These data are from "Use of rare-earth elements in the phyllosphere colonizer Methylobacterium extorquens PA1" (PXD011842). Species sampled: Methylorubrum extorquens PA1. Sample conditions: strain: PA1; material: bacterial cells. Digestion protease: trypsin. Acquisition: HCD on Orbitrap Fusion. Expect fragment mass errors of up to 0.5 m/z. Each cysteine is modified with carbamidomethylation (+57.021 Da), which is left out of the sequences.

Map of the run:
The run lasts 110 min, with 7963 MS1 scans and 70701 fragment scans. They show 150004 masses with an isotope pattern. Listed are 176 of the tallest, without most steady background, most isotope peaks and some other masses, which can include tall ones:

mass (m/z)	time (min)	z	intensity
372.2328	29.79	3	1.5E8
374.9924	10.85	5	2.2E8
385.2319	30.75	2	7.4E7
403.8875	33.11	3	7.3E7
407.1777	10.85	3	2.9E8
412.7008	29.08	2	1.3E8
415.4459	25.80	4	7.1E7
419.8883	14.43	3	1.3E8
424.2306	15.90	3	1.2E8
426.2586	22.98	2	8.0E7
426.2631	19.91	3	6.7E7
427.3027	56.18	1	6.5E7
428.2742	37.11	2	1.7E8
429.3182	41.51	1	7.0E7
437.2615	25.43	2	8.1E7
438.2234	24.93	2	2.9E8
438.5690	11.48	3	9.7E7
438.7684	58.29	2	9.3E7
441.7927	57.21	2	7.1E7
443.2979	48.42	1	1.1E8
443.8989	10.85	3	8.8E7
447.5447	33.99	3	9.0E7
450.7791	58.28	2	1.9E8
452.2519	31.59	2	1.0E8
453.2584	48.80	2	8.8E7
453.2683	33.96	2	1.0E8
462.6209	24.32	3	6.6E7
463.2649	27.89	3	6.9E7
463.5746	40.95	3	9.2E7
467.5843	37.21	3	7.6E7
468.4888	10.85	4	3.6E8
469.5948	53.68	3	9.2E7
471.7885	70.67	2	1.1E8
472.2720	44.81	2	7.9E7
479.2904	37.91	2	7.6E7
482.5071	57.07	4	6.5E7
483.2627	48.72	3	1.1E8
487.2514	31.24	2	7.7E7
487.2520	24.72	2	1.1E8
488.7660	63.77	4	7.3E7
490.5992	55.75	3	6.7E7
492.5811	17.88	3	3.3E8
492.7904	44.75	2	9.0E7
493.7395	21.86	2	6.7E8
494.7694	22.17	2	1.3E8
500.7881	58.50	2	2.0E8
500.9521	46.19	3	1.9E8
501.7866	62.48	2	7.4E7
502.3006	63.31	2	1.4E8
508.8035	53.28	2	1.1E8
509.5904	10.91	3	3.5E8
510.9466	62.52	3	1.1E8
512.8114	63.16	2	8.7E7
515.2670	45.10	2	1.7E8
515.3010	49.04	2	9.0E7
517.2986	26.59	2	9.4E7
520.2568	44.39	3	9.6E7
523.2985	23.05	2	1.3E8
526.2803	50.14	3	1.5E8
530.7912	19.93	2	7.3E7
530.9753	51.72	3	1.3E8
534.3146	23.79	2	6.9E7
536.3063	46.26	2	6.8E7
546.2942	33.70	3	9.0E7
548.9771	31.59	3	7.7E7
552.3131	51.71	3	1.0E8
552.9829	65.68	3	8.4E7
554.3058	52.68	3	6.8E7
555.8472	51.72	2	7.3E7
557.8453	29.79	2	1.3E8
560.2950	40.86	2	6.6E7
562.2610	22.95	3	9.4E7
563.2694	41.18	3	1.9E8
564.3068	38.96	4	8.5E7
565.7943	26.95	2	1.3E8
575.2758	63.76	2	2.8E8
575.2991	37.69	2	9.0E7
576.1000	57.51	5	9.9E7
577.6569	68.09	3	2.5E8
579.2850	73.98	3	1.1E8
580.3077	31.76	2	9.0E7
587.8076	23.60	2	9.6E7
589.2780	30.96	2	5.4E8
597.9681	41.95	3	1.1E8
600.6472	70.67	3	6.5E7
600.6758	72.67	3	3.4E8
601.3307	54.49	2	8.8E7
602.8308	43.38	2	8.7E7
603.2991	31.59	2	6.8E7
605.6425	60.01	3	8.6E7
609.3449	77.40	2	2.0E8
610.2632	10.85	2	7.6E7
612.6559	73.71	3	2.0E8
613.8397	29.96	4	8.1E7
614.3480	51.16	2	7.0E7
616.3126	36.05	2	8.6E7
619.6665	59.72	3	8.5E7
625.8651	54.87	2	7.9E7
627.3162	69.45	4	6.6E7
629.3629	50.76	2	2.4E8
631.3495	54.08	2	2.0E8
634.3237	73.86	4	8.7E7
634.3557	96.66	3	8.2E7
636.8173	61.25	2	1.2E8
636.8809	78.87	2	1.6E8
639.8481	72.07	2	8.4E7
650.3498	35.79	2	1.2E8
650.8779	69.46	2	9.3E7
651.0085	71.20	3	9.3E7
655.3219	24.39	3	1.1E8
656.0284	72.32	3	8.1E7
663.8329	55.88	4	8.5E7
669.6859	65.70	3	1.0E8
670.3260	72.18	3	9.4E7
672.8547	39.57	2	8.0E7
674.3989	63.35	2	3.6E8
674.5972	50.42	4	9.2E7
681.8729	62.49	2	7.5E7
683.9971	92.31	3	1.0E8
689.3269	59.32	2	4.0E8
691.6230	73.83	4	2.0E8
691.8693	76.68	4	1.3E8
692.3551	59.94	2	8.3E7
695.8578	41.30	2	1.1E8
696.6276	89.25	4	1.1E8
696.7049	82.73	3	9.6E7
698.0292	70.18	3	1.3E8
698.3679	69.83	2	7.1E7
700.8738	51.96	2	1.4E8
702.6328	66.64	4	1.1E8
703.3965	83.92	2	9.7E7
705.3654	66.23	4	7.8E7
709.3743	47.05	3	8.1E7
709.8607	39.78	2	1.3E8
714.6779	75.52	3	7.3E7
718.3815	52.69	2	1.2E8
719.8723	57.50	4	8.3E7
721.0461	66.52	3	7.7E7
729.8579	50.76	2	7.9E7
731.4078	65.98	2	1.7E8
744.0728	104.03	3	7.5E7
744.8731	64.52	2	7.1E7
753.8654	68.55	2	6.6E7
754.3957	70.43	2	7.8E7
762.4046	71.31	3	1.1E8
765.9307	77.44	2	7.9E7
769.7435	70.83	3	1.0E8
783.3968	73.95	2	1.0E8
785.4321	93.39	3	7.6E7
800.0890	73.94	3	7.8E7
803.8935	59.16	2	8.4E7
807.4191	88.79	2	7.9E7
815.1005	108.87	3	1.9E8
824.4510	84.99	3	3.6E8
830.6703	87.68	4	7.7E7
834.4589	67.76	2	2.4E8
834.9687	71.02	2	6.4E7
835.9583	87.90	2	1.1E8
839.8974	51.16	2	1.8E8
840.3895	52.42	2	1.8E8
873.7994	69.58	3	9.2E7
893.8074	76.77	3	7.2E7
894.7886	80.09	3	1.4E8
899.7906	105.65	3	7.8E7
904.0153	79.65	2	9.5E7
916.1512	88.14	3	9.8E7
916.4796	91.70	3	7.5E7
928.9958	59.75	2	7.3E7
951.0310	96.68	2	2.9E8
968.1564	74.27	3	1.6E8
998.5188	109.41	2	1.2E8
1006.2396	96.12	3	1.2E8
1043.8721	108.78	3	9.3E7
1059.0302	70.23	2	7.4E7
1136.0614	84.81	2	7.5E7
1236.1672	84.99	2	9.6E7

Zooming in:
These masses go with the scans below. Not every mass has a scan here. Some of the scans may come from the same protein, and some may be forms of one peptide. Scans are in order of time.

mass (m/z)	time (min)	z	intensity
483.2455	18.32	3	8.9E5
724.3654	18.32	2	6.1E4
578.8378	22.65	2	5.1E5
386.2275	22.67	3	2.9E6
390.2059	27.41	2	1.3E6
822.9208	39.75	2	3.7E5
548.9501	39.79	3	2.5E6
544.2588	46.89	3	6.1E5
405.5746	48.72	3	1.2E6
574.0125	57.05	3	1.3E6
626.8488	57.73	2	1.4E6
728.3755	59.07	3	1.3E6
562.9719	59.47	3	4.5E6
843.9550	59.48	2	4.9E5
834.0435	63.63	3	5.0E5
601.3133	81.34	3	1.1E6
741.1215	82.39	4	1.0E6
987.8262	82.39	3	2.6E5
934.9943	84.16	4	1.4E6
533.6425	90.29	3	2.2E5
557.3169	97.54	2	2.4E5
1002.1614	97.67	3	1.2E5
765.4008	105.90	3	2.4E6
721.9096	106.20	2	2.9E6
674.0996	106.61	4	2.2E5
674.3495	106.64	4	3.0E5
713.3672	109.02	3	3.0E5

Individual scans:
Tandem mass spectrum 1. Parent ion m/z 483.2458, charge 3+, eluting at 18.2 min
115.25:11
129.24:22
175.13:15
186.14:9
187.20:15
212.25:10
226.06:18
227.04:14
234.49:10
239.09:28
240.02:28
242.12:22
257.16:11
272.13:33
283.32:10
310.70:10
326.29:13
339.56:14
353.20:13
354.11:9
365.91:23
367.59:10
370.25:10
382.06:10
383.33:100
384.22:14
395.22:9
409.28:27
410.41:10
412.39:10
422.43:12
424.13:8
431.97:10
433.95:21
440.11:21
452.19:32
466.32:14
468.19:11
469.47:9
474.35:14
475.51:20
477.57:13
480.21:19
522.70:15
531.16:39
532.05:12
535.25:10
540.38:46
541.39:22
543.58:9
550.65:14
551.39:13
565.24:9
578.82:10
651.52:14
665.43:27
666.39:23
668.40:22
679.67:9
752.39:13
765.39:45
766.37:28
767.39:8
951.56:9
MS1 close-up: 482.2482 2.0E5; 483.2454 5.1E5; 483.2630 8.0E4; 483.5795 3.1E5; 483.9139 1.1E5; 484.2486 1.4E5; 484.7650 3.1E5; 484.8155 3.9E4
Best hit: QQIQANPQMHPR
Assignment confidence: almost certain
Alternative assignments: none
From: Coenzyme PQQ synthesis protein B (pqqB, A9W3R2, Methylorubrum extorquens)
Peak labels: y1 175.13, b2 257.16, y2 272.13, b3-NH3 353.20, b3 370.25, y6++ 383.33, y3 409.28, y3 isotope 410.41, p-H2O+++ 477.57, y4 540.38, y4 isotope 541.39, y5 668.40, y6 765.39, y6 isotope 766.37

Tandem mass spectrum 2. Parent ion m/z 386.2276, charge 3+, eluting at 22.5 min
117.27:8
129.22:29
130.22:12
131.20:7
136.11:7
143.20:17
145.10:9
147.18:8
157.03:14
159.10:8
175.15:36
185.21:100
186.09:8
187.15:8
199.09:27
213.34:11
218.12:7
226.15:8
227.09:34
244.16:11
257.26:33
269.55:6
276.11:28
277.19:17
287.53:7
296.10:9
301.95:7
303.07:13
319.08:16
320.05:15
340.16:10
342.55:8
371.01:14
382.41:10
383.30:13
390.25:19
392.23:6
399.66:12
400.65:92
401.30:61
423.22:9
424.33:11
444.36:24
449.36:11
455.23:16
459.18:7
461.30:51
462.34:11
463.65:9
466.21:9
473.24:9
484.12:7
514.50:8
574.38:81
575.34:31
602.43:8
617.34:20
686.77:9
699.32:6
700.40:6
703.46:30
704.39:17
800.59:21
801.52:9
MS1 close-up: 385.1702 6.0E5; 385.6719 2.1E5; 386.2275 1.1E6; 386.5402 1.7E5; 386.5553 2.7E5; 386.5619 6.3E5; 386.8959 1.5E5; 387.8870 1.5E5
Best hit: LVGSPELASKR
Assignment confidence: almost certain
Alternative assignments: none
From: Phosphoribosylformylglycinamidine synthase subunit PurL (purL, A0AAX3WEU2, Methylorubrum extorquens)
Peak labels: y1 175.15, a2 185.21, y3 390.25, y7++ 400.65, y8++ or y4-NH3 444.36, y4 461.30, y4 isotope 462.34, y9++ 473.24, y5 574.38, y5 isotope 575.34, y6 703.46, y6 isotope 704.39, y7 800.59, y7 isotope 801.52

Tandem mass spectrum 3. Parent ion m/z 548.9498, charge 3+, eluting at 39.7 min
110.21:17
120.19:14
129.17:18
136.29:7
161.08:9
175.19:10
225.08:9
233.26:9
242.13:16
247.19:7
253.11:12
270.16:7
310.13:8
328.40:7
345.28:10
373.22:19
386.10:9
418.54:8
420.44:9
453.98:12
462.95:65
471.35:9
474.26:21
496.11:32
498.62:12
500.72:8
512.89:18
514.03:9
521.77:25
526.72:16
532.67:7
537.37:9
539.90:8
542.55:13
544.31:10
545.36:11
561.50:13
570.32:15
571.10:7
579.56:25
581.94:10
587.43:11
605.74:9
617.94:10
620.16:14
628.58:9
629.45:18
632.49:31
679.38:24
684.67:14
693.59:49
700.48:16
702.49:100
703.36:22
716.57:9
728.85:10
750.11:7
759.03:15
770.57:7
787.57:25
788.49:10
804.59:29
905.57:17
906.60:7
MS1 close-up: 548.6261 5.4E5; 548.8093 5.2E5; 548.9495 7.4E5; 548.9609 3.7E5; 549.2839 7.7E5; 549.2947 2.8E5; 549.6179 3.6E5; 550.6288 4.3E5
Best hit: GAIFVDHTTASAEVAR
Assignment confidence: almost certain
Alternative assignments: none
From: Putative 2-hydroxy-3-oxopropionate reductase (TK0001_3150, A0A2N9AR35, Methylorubrum extorquens)
Peak labels: imm. H 110.21, imm. F 120.19, b2 129.17, y1 175.19, b3 242.13, y3-NH3 328.40, y3 345.28, b9-H2O++ or y13-H2O+++ 462.95, y4 474.26, y10++ 521.77, y5 545.36, y11++ 579.56, y6 632.49, y13-H2O++ 693.59, b14++ 700.48, y13++ 702.49, y14-H2O++ 750.11, y14++ 759.03, y8 804.59, y9 905.57, y9 isotope 906.60

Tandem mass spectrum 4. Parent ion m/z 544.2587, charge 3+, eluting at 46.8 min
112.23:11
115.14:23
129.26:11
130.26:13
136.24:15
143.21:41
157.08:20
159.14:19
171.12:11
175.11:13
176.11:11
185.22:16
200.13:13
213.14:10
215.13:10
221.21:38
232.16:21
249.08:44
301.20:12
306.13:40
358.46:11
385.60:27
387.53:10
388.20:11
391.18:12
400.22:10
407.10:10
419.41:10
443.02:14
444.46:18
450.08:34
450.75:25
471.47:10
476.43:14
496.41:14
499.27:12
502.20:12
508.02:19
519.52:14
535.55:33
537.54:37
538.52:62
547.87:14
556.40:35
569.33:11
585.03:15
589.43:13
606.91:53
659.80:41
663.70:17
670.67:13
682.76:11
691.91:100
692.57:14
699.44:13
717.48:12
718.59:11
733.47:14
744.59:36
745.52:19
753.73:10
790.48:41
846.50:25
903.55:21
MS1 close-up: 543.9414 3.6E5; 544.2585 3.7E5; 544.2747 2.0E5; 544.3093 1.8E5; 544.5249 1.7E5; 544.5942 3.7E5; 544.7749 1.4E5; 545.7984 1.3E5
Best hit: (pyro)-QHGLTPDEYERFR
Assignment confidence: almost certain
Alternative assignments: none
From: Phosphoribosylformylglycinamidine synthase subunit PurL (purL, A0AAX3WEU2, Methylorubrum extorquens)
Peak labels: imm. Y 136.24, y1-H2O 157.08, y1 175.11, a2 221.21, b2-NH3 232.16, b2 249.08, b3 306.13, y6++ 450.08, b5-H2O 502.20, y7++ 508.02, p-H2O+++ 538.52, y8++ 556.40, y9++ 606.91, y10++ 663.70, y11++ 691.91

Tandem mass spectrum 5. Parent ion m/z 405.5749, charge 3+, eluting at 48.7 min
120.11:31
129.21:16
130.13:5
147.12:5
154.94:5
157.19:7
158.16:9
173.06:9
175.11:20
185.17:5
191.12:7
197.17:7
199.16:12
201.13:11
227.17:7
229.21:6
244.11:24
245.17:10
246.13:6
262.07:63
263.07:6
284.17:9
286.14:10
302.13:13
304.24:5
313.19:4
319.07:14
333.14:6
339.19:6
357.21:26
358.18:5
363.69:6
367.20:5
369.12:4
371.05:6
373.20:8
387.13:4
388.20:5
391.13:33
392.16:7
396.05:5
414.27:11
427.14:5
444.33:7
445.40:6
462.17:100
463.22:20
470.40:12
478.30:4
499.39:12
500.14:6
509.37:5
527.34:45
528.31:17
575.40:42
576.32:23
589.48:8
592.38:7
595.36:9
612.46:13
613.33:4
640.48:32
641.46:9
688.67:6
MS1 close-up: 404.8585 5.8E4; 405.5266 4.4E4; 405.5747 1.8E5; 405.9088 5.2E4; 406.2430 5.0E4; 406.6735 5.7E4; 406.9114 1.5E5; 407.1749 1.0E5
Best hit: KDLGILLAESR
Assignment confidence: almost certain
Alternative assignments: none
From: Putative 2-hydroxy-3-oxopropionate reductase (TK0001_3150, A0A2N9AR35, Methylorubrum extorquens)
Peak labels: y1 175.11, b2 244.11, y2 262.07, b3-H2O 339.19, b3 357.21, b3 isotope 358.18, y3-H2O 373.20, y3 391.13, y3 isotope 392.16, b4 414.27, y4 462.17, y4 isotope 463.22, b5 527.34, b5 isotope 528.31, y5 575.40, b6 640.48, b6 isotope 641.46

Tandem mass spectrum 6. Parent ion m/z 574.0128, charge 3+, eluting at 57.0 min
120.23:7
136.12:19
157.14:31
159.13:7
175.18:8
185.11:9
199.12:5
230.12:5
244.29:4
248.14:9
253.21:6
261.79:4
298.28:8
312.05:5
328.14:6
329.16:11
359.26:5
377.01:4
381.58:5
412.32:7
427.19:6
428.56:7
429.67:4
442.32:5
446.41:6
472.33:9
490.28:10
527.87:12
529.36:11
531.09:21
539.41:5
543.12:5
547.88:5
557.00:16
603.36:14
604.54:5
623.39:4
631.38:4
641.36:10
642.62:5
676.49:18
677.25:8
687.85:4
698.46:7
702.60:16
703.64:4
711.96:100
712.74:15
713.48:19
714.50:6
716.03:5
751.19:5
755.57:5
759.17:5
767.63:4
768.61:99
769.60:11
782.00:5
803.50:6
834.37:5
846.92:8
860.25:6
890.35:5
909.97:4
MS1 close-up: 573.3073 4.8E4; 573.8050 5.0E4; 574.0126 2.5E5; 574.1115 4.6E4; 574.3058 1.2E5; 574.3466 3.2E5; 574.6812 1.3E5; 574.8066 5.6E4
Best hit: ALIAARPNTVALSLGPR
Assignment confidence: almost certain
Alternative assignments: none
From: Ribosomal RNA small subunit methyltransferase E (KEC54_04495, A0AAX3WJ21, Methylorubrum extorquens)
Peak labels: a2 or y1-H2O 157.14, y1 175.18, b2 185.11, b3 298.28, y3 329.16, y4 442.32, y5 529.36, b11-H2O++ 531.09, y12++ 641.36, y13++ or b7-NH3 676.49, y14++ 711.96, y7 713.48, y7 isotope 714.50, y15++ 768.61

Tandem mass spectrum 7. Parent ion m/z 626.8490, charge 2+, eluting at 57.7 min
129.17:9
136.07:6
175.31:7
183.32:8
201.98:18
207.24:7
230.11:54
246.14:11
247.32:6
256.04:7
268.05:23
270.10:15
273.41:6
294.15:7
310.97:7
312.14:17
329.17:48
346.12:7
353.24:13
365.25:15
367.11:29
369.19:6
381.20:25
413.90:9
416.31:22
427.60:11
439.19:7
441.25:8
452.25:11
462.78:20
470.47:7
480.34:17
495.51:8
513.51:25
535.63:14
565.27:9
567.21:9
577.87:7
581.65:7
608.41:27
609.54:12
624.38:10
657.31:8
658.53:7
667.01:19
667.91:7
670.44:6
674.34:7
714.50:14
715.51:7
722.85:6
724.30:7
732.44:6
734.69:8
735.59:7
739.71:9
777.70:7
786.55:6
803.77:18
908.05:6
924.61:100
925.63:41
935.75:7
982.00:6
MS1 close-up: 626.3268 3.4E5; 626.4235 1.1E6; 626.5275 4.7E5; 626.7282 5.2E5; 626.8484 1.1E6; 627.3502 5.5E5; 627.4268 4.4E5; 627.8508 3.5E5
Best hit: NDVPITPELVR
Assignment confidence: almost certain
Alternative assignments: none
From: Phosphoribosylformylglycinamidine synthase subunit PurL (purL, A0AAX3WEU2, Methylorubrum extorquens)
Peak labels: y1 175.31, a2 201.98, b2 230.11, b3-NH3 312.14, b3 329.17, y8++ 462.78, y6 714.50, y6 isotope 715.51, y8 924.61, y8 isotope 925.63

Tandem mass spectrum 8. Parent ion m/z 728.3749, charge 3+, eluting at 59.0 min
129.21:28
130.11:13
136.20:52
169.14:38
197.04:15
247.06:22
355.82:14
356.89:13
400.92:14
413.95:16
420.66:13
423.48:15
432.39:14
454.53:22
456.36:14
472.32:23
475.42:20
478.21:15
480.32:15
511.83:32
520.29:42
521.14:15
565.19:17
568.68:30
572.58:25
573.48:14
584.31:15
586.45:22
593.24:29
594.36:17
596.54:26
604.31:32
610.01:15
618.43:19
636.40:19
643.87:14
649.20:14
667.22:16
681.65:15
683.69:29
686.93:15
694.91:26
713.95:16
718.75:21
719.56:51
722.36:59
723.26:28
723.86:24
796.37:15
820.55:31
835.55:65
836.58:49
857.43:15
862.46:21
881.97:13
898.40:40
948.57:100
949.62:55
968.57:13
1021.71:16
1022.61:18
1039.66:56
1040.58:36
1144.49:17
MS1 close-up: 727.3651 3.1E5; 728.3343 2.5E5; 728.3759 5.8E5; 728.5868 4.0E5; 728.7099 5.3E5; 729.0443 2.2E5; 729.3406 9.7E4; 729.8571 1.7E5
Best hit: VFVHINNTNPVLIEDSSER
Assignment confidence: almost certain
Alternative assignments: none
From: Coenzyme PQQ synthesis protein B (pqqB, A9W3R2, Methylorubrum extorquens)
Peak labels: b2 247.06, b6++ 355.82, y4 478.21, b9++ 520.29, b10++ 568.68, y5 593.24, b5 596.54, b11++ 618.43, y6 722.36, y6 isotope 723.26, b14++ 796.37, y7 835.55, y8 948.57, y8 isotope 949.62, b9 1039.66, b9 isotope 1040.58, y10 1144.49

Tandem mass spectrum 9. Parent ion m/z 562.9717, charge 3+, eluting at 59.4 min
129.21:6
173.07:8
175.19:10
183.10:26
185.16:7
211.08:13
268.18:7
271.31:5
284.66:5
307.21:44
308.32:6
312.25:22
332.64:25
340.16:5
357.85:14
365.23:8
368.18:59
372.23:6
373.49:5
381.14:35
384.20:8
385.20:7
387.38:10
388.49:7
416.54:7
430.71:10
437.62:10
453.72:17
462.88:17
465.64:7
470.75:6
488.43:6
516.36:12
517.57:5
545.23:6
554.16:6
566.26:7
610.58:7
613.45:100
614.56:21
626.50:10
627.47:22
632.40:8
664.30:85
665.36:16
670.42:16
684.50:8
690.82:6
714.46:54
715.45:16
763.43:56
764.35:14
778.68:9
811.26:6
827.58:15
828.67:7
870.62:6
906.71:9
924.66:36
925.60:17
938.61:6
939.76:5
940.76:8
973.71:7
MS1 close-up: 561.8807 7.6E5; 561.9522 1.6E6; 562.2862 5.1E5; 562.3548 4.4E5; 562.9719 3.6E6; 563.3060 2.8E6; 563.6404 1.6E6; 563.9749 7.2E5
Relative to scan 7, this peptide measures about 434.21 Da heavier. The peaks in common include scan 7's y1, y6, y8 and y8++. Shifted by that mass: scan 7's b2 to 664.30 (b5 here), b3 to 763.43 (b6 here).
Best hit: MFRNDVPITPELVR
Assignment confidence: almost certain
Alternative assignments: none
From: Phosphoribosylformylglycinamidine synthase subunit PurL (purL, A0AAX3WEU2, Methylorubrum extorquens)
Peak labels: y1 175.19, y5++ 307.21, b5++ 332.64, y6++ 357.85, y3 387.38, b7++ 430.71, y8++ 462.88, y4 516.36, y5 613.45, y5 isotope 614.56, b5 664.30, b5 isotope 665.36, y6 714.46, y6 isotope 715.45, b6 763.43, b6 isotope 764.35, y13++ 778.68, y7 827.58, y7 isotope 828.67, y8 924.66, y8 isotope 925.60

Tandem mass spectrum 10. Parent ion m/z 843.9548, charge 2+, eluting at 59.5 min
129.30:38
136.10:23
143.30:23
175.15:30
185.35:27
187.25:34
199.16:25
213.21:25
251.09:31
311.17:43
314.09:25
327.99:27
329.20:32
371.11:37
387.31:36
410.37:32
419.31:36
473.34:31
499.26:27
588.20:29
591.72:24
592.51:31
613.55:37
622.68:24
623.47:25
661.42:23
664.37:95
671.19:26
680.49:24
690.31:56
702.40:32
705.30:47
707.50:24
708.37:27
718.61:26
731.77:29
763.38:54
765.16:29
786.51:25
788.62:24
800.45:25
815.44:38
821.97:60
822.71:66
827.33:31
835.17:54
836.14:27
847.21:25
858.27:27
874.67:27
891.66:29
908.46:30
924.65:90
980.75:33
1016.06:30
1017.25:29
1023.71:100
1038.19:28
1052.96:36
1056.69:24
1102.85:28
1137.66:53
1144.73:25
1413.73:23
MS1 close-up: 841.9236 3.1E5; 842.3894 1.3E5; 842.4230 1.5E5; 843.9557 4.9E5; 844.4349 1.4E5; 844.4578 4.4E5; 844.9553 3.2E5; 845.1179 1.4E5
The same neutral mass as scan 9, at another charge and at about the same time. Recurring here: scan 9's b5, b6, y1, y3, y5 and y8.
Best hit: MFRNDVPITPELVR
Assignment confidence: almost certain
Alternative assignments: none
From: Phosphoribosylformylglycinamidine synthase subunit PurL (purL, A0AAX3WEU2, Methylorubrum extorquens)
Peak labels: y1 175.15, a2 251.09, y3 387.31, y5 613.55, b5 664.37, y12++ 705.30, b12++ 707.50, b6 763.38, p-H2O++ 835.17, y8 924.65, y9 1023.71, b9-H2O 1056.69, b12 1413.73

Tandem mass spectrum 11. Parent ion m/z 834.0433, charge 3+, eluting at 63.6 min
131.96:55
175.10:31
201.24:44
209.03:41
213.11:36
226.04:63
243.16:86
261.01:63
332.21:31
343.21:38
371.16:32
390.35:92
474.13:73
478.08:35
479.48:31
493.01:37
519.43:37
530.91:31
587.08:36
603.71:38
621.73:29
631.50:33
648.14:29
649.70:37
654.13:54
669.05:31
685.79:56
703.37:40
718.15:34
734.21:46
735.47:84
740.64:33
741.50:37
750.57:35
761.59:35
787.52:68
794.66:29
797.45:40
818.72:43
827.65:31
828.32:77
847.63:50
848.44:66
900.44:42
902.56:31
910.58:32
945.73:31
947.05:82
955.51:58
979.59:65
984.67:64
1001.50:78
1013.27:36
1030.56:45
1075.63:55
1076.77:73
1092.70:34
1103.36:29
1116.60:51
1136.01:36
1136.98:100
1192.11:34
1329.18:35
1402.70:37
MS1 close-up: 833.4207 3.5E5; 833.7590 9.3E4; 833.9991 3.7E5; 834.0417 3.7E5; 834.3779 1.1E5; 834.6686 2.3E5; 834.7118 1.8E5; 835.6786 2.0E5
Best hit: VPTREEGMTPYEMMLSESQER
Assignment confidence: almost certain
Alternative assignments: none
From: Phosphoribosylformylglycinamidine synthase subunit PurL (purL, A0AAX3WEU2, Methylorubrum extorquens)
Peak labels: y1 175.10, y4 519.43, b11++ 631.50, y5 648.14, y6 735.47, y12++ 750.57, b13++ 761.59, p-H2O+++ 828.32, y7 848.44, b8 900.44, y8 979.59, b9 1001.50, y11 1402.70

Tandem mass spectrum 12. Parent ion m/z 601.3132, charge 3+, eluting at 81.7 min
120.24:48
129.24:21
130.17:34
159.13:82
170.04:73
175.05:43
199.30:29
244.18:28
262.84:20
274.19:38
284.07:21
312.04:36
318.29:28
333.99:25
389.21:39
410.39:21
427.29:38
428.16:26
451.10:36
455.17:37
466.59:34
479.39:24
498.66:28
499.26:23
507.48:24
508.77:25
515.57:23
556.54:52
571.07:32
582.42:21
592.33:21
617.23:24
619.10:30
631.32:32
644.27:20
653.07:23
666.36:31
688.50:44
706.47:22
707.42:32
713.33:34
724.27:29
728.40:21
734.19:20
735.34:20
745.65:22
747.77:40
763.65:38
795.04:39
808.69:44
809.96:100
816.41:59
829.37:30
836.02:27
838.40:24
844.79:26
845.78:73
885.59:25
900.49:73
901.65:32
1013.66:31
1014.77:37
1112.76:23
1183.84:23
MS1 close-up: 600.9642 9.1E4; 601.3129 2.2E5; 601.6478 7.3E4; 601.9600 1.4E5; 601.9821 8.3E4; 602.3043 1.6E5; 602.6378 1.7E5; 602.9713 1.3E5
Best hit: WGLDFAVIGHTTDTLR
Assignment confidence: almost certain
Alternative assignments: none
From: Phosphoribosylformylglycinamidine synthase subunit PurL (purL, A0AAX3WEU2, Methylorubrum extorquens)
Peak labels: imm. F 120.24, imm. W 159.13, y1 175.05, b2 244.18, y3 389.21, y8++ 451.10, y9++ 507.48, y10++ 556.54, y11++ 592.33, b5 619.10, y6 706.47, b13++ 707.42, y15++ 808.69, y8 900.49, y8 isotope 901.65, y9 1013.66, y10 1112.76, y11 1183.84

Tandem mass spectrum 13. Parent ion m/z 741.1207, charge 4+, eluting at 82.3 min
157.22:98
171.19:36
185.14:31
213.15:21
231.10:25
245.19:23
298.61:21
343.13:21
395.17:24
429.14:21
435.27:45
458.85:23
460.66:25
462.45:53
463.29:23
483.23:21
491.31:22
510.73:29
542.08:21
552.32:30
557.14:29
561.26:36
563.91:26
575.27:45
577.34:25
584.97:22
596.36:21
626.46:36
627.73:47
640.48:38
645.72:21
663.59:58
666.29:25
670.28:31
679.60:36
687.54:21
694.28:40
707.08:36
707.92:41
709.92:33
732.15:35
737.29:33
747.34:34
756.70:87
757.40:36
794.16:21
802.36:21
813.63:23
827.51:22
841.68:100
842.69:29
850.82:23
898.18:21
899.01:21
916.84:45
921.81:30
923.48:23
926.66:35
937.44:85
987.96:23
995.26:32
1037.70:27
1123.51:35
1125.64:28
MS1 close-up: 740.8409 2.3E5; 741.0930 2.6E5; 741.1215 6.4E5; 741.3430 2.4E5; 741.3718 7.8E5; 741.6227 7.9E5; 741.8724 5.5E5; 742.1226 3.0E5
Best hit: ALVGREPTLTELGIVSAMWNEHCSYK
Assignment confidence: almost certain
Alternative assignments: none
From: Phosphoribosylformylglycinamidine synthase subunit PurL (purL, A0AAX3WEU2, Methylorubrum extorquens)
Peak labels: a2 157.22, b2 185.14, y4 557.14, b6 626.46, y10++ 663.59, y5 694.28, y11++ 707.08, y19+++ 747.34, y14++ 841.68, y15++ 898.18, y24+++ 926.66, y7 937.44, y8 1123.51, b21-H2O++ 1125.64

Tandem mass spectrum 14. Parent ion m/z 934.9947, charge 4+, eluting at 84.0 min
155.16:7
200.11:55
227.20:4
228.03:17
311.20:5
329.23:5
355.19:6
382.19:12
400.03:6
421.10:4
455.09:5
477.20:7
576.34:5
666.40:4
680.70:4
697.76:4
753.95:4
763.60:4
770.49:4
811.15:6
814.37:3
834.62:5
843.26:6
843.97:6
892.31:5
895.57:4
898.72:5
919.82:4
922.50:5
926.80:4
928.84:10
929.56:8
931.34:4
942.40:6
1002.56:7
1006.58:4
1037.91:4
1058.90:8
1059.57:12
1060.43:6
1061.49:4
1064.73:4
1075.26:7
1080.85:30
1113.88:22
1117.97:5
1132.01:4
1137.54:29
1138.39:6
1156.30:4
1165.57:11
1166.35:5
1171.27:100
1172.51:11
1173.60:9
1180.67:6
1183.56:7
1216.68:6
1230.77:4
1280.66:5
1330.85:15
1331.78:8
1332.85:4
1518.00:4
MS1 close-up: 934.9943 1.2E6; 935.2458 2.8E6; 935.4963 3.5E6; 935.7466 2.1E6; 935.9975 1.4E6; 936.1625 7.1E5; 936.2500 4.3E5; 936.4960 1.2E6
Best hit: NITAVGARPLAITDNLNFGNPEKPEVMGQLVGCLK
Assignment confidence: highly likely
Alternative assignments: none
From: Phosphoribosylformylglycinamidine synthase subunit PurL (purL, A0AAX3WEU2, Methylorubrum extorquens)
Peak labels: a2 200.11, b2 228.03, b3-H2O 311.20, b3 329.23, b4-H2O 382.19, y4 477.20, y5 576.34, b16++ 811.15, y17++ 928.84, y19++ 1058.90, b11 1064.73, y23++ 1280.66, y12 1330.85, y12 isotope 1331.78

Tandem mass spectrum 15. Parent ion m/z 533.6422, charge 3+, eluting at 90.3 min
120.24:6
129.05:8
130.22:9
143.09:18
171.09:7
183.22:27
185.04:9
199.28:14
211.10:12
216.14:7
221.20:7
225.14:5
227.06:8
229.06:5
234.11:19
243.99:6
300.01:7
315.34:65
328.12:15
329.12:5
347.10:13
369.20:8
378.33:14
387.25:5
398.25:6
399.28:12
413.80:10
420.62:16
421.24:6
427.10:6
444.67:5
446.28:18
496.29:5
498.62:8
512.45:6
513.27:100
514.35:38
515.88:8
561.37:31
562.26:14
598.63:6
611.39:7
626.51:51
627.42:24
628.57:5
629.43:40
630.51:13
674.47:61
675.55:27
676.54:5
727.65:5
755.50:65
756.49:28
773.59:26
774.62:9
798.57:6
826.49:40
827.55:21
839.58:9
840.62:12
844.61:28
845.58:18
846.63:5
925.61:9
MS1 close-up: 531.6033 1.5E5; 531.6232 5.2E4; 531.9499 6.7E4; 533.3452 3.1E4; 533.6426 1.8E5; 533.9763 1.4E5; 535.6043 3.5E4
Best hit: RAGLDIEAVLDVISK
Assignment confidence: almost certain
Alternative assignments: none
From: Putative 2-hydroxy-3-oxopropionate reductase (TK0001_3150, A0A2N9AR35, Methylorubrum extorquens)
Peak labels: y1-NH3 130.22, b3++ 143.09, b2-NH3 211.10, y2-H2O 216.14, y2 234.11, b7++ or y7-H2O++ 378.33, y7++ 387.25, b4 398.25, b8++ or y8-H2O++ 413.80, y4 446.28, b5-NH3 496.29, b5 513.27, b5 isotope 514.35, y5 561.37, y5 isotope 562.26, b6 626.51, b6 isotope 627.42, y6 674.47, y6 isotope 675.55, b7 755.50, b7 isotope 756.49, y7 773.59, y7 isotope 774.62, b8 826.49, b8 isotope 827.55, y8 844.61, y8 isotope 845.58, b9 925.61

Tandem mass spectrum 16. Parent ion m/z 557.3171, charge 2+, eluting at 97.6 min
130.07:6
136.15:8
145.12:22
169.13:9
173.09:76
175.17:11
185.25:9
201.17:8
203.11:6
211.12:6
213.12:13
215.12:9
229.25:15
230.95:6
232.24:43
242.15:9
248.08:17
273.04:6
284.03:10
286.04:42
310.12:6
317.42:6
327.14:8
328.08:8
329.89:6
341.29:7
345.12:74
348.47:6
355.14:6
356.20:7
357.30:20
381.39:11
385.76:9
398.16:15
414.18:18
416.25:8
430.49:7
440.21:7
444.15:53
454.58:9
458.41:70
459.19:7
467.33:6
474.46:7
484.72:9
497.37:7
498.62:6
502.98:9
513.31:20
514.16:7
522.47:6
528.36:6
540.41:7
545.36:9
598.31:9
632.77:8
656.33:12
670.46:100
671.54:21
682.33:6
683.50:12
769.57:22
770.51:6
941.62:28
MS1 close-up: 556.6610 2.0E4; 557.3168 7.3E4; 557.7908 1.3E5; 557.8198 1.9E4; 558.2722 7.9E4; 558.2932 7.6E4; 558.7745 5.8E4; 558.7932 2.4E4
Best hit: (carb)-EGDVLVLIGR
Assignment confidence: highly likely
Alternative assignments: none
From: Phosphoribosylformylglycinamidine synthase subunit PurL (purL, A0AAX3WEU2, Methylorubrum extorquens)
Peak labels: a1 145.12, b1 173.09, y1 175.17, b2-NH3 213.12, y2-NH3 215.12, y2 232.24, b3-H2O 327.14, b3 345.12, y7++ 385.76, a4 416.25, b4 444.15, y4 458.41, y5-NH3 540.41, b6 656.33, y6 670.46, y6 isotope 671.54, y7 769.57, y7 isotope 770.51, y9 941.62

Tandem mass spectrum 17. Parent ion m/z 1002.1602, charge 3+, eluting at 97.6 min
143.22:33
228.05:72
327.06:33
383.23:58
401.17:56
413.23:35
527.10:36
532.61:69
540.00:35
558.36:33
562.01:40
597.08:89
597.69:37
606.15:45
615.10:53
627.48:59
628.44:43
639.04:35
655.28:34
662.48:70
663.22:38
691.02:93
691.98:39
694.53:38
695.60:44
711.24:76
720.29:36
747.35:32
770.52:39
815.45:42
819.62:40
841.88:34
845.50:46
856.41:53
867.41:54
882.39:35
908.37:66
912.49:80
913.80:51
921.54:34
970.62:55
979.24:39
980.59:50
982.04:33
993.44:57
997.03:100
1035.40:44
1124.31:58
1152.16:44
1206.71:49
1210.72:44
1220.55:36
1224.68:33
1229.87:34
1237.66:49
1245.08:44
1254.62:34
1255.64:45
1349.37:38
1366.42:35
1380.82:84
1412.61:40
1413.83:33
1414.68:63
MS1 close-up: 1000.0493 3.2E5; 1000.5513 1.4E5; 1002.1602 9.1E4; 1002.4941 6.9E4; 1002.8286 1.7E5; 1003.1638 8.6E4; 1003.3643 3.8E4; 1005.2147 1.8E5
Against scan 13, the neutral mass is about 43.01 Da heavier. Recurring here: that scan's y5 and y14++. Shifted by that mass: scan 13's b2 to 228.05.
Best hit: (carb)-ALVGREPTLTELGIVSAMWNEHCSYK
Assignment confidence: highly likely
Alternative assignments: none
From: Phosphoribosylformylglycinamidine synthase subunit PurL (purL, A0AAX3WEU2, Methylorubrum extorquens)
Peak labels: b2 228.05, b3 327.06, b12++ 662.48, b13++ 691.02, y5 694.53, b14++ or y19+++ 747.35, y14++ 841.88, b8 867.41, b9 980.59, b11 1210.72, b22++ 1224.68, y9 1254.62, b13 1380.82, y11 1412.61

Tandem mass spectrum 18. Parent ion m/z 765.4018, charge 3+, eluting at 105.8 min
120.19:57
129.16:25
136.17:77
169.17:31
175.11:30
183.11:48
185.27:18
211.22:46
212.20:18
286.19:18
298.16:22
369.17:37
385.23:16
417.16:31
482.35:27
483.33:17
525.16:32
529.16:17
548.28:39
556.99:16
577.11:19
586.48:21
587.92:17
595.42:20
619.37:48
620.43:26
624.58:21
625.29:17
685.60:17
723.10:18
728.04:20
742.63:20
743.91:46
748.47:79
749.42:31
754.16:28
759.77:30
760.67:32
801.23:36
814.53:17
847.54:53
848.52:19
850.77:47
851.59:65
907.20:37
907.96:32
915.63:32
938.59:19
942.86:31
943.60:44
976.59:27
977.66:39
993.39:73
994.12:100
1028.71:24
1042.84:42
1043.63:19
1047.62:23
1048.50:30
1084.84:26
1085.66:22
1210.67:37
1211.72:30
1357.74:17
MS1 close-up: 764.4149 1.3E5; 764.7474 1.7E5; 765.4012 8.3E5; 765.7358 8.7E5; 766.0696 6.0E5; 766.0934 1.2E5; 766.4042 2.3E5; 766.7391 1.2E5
Best hit: LPVTALVDQFYAEVEAMGGKR
Assignment confidence: almost certain
Alternative assignments: none
From: Putative 2-hydroxy-3-oxopropionate reductase (TK0001_3150, A0A2N9AR35, Methylorubrum extorquens)
Peak labels: imm. F 120.19, imm. Y 136.17, y1 175.11, a2 183.11, b2 211.22, y2-NH3 286.19, y4 417.16, b5 482.35, y5 548.28, b6 595.42, y6 619.37, y6 isotope 620.43, b11++ 624.58, y20+++ 728.04, y7 748.47, y7 isotope 749.42, p-H2O+++ 759.77, y14++ 801.23, y8 847.54, y8 isotope 848.52, y15++ 850.77, y16++ 907.20, y17++ 942.86, y9 976.59, y18++ 993.39, y19++ 1042.84, y10 1047.62, y11 1210.67, y11 isotope 1211.72, y12 1357.74

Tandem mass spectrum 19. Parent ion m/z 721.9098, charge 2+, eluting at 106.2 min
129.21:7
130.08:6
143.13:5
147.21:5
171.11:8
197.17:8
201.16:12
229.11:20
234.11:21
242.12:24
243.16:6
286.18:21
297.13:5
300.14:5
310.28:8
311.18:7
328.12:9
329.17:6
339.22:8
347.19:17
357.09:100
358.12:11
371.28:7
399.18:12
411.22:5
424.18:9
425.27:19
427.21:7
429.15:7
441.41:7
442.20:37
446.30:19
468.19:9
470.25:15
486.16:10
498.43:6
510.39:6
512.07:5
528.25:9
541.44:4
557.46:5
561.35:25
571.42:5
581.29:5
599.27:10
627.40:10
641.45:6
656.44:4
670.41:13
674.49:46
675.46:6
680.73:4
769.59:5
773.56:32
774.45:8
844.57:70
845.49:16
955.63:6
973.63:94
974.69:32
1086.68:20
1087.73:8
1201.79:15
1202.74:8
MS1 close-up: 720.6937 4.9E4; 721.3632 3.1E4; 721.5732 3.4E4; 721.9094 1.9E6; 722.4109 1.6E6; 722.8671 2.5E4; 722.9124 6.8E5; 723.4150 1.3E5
Compared with scan 15, this peptide measures about 156.10 Da lighter. The peaks in common include that scan's y2, y4, y5, y6, y7 and y8. Shifted by that mass: that scan's b4 to 242.12 (b3 here), b5 to 357.09 (b4 here), b6 to 470.25 (b5 here), b7 to 599.27 (b6 here), b8 to 670.41 (b7 here).
Best hit: AGLDIEAVLDVISK
Assignment confidence: almost certain
Alternative assignments: none
From: Putative 2-hydroxy-3-oxopropionate reductase (TK0001_3150, A0A2N9AR35, Methylorubrum extorquens)
Peak labels: y1 147.21, y2 234.11, b3 242.12, b4-H2O 339.22, y3 347.19, b4 357.09, b4 isotope 358.12, y4-NH3 429.15, a5 442.20, y4 446.30, b5 470.25, y5 561.35, a6 571.42, b6-H2O 581.29, b6 599.27, y6-H2O 656.44, b7 670.41, y6 674.49, y6 isotope 675.46, b8 769.59, y7 773.56, y7 isotope 774.45, y8 844.57, y8 isotope 845.49, y9-H2O 955.63, y9 973.63, y9 isotope 974.69, y10 1086.68, y10 isotope 1087.73, y11 1201.79, y11 isotope 1202.74

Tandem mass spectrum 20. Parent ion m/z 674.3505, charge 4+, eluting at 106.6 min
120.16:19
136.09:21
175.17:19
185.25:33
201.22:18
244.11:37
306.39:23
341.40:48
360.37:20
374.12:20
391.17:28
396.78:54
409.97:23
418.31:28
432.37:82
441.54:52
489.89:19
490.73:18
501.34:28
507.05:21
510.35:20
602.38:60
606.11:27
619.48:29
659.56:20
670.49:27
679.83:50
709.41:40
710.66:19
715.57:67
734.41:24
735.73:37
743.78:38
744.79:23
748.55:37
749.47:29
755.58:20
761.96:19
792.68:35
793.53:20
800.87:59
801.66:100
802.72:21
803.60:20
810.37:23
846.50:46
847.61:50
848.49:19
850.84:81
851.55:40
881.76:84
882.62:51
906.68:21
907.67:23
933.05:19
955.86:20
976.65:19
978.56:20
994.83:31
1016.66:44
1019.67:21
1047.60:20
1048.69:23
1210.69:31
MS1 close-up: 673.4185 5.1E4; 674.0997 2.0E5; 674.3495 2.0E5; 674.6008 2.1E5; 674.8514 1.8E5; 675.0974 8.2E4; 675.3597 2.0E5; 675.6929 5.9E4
Best hit: N(deam)GARLPVTALVDQFYAEVEAMGGKR via the M+1 peak
Assignment confidence: highly likely
Alternative assignments: none
From: Putative 2-hydroxy-3-oxopropionate reductase (TK0001_3150, A0A2N9AR35, Methylorubrum extorquens)
Peak labels: imm. F 120.16, imm. Y 136.09, y1 175.17, b3 244.11, y3 360.37, b9++ 441.54, y11++ 606.11, y6 619.48, y12++ 679.83, b7 709.41, y13++ 743.78, y7 748.55, y14++ 800.87, y8 847.61, y8 isotope 848.49, y15++ 850.84, b9 881.76, b9 isotope 882.62, y9 976.65, b10 994.83, y10 1047.60, y11 1210.69

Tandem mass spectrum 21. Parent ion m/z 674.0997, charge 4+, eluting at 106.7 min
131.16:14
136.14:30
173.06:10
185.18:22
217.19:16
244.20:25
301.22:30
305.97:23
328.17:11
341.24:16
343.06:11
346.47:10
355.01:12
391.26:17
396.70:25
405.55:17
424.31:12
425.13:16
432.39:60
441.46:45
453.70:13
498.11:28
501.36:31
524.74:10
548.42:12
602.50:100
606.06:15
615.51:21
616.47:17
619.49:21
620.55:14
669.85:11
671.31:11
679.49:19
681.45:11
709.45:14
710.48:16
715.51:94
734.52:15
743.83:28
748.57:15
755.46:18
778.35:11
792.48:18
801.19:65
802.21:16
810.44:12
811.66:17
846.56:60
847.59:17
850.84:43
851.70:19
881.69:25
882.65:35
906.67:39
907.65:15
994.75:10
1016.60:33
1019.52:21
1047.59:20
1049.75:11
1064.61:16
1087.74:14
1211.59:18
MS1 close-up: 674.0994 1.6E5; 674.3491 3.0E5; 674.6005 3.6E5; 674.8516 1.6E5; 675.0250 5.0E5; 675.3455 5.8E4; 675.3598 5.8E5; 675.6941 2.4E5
Compared with scan 18, this peptide measures about 399.19 Da heavier. Shared peaks include scan 18's y5, y6, y7, y10, y14++ and y15++. Shifted by that mass: scan 18's b5 to 881.69 (b9 here), b6 to 994.75 (b10 here).
Best hit: N(deam)GARLPVTALVDQFYAEVEAMGGKR
Assignment confidence: highly likely
Alternative assignments: none
From: Putative 2-hydroxy-3-oxopropionate reductase (TK0001_3150, A0A2N9AR35, Methylorubrum extorquens)
Peak labels: imm. Y 136.14, b2 173.06, b3 244.20, b6++ 305.97, y8++ 424.31, b9++ 441.46, b10++ 498.11, y5 548.42, y11++ 606.06, y6 619.49, p-H2O++++ 669.85, y12++ 679.49, b7 709.45, y13++ 743.83, y7 748.57, y14++ 801.19, b8 810.44, y15++ 850.84, b9 881.69, b10 994.75, y10 1047.59, b20-H2O++ 1064.61

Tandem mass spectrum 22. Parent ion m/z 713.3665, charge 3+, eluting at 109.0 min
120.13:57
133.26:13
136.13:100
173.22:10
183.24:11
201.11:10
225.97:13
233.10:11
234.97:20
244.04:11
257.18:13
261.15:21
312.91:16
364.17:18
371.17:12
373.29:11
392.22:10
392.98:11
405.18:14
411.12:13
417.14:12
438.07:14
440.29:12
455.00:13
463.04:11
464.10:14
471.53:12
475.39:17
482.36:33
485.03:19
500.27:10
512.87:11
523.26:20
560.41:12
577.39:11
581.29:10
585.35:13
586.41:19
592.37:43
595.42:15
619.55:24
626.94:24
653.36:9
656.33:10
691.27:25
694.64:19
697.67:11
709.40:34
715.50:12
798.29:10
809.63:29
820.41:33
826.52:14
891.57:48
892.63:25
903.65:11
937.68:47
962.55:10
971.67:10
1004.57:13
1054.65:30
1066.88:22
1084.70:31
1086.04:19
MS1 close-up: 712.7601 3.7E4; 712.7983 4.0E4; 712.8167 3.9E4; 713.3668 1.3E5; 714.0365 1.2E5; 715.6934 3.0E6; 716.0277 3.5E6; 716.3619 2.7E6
Against scan 18, the neutral mass is about 156.11 Da lighter. Shared peaks include that scan's b5 and b6. Moved by the same mass: that scan's y4 to 261.15 (y3 here), y5 to 392.22 (y4 here), y7 to 592.37 (y6 here), y8 to 691.27 (y7 here), y9 to 820.41 (y8 here).
Best hit: LPVTALVDQFYAEVEAMGGK
Assignment confidence: almost certain
Alternative assignments: none
From: Putative 2-hydroxy-3-oxopropionate reductase (TK0001_3150, A0A2N9AR35, Methylorubrum extorquens)
Peak labels: imm. F 120.13, imm. Y 136.13, a2 183.24, y3 261.15, y4 392.22, b5 482.36, b6-H2O 577.39, y6 592.37, b6 595.42, y7 691.27, b7 694.64, b8 809.63, y8 820.41, y9 891.57, y9 isotope 892.63, b9 937.68, y10 1054.65, b10 1084.70

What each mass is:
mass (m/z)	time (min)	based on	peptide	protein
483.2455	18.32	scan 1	QQIQANPQMHPR	pqqB
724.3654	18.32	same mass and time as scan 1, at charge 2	QQIQANPQMHPR	pqqB
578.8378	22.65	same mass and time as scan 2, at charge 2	LVGSPELASKR	purL
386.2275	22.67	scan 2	LVGSPELASKR	purL
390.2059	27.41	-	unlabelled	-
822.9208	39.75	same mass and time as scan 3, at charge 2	GAIFVDHTTASAEVAR	Putative 2-hydroxy-3-oxopropionate reductase (A0A2N9AR35)
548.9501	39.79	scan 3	GAIFVDHTTASAEVAR	Putative 2-hydroxy-3-oxopropionate reductase (A0A2N9AR35)
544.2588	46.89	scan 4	(pyro)-QHGLTPDEYERFR	purL
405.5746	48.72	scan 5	KDLGILLAESR	Putative 2-hydroxy-3-oxopropionate reductase (A0A2N9AR35)
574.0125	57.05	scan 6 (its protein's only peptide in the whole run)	ALIAARPNTVALSLGPR	Ribosomal RNA small subunit methyltransferase E (A0AAX3WJ21) (rests on one peptide)
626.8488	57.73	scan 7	NDVPITPELVR	purL
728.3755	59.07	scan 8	VFVHINNTNPVLIEDSSER	pqqB
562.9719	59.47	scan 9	MFRNDVPITPELVR	purL
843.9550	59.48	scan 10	MFRNDVPITPELVR	purL
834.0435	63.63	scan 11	VPTREEGMTPYEMMLSESQER	purL
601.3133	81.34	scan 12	WGLDFAVIGHTTDTLR	purL
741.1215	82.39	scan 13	ALVGREPTLTELGIVSAMWNEHCSYK	purL
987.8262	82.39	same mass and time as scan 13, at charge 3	ALVGREPTLTELGIVSAMWNEHCSYK	purL
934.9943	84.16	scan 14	NITAVGARPLAITDNLNFGNPEKPEVMGQLVGCLK	purL
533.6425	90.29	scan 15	RAGLDIEAVLDVISK	Putative 2-hydroxy-3-oxopropionate reductase (A0A2N9AR35)
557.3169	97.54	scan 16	(carb)-EGDVLVLIGR	purL
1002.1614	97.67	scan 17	(carb)-ALVGREPTLTELGIVSAMWNEHCSYK	purL
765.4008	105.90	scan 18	LPVTALVDQFYAEVEAMGGKR	Putative 2-hydroxy-3-oxopropionate reductase (A0A2N9AR35)
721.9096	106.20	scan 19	AGLDIEAVLDVISK	Putative 2-hydroxy-3-oxopropionate reductase (A0A2N9AR35)
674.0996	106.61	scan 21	N(deam)GARLPVTALVDQFYAEVEAMGGKR	Putative 2-hydroxy-3-oxopropionate reductase (A0A2N9AR35)
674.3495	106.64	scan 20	N(deam)GARLPVTALVDQFYAEVEAMGGKR via the M+1 peak	Putative 2-hydroxy-3-oxopropionate reductase (A0A2N9AR35)
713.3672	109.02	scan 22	LPVTALVDQFYAEVEAMGGK	Putative 2-hydroxy-3-oxopropionate reductase (A0A2N9AR35)

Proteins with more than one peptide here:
- Scans 1 and 8: 2 peptides of Coenzyme PQQ synthesis protein B (pqqB, A9W3R2, Methylorubrum extorquens). These scans cover residues 62-73 and 262-280 of its 299 residues.
- Scans 2, 4, 7, 9, 10, 11, 12, 13, 14, 16 and 17: 9 peptides of Phosphoribosylformylglycinamidine synthase subunit PurL (purL, A0AAX3WEU2, Methylorubrum extorquens). These scans cover residues 1-53, 296-316, 336-351, 407-417, 480-514 and 569-578 of its 741 residues.
- Scans 3, 5, 15, 18, 19, 20, 21 and 22: 7 peptides of Putative 2-hydroxy-3-oxopropionate reductase (TK0001_3150, A0A2N9AR35, Methylorubrum extorquens). These scans cover residues 89-104, 195-209, 240-250 and 252-276 of its 288 residues.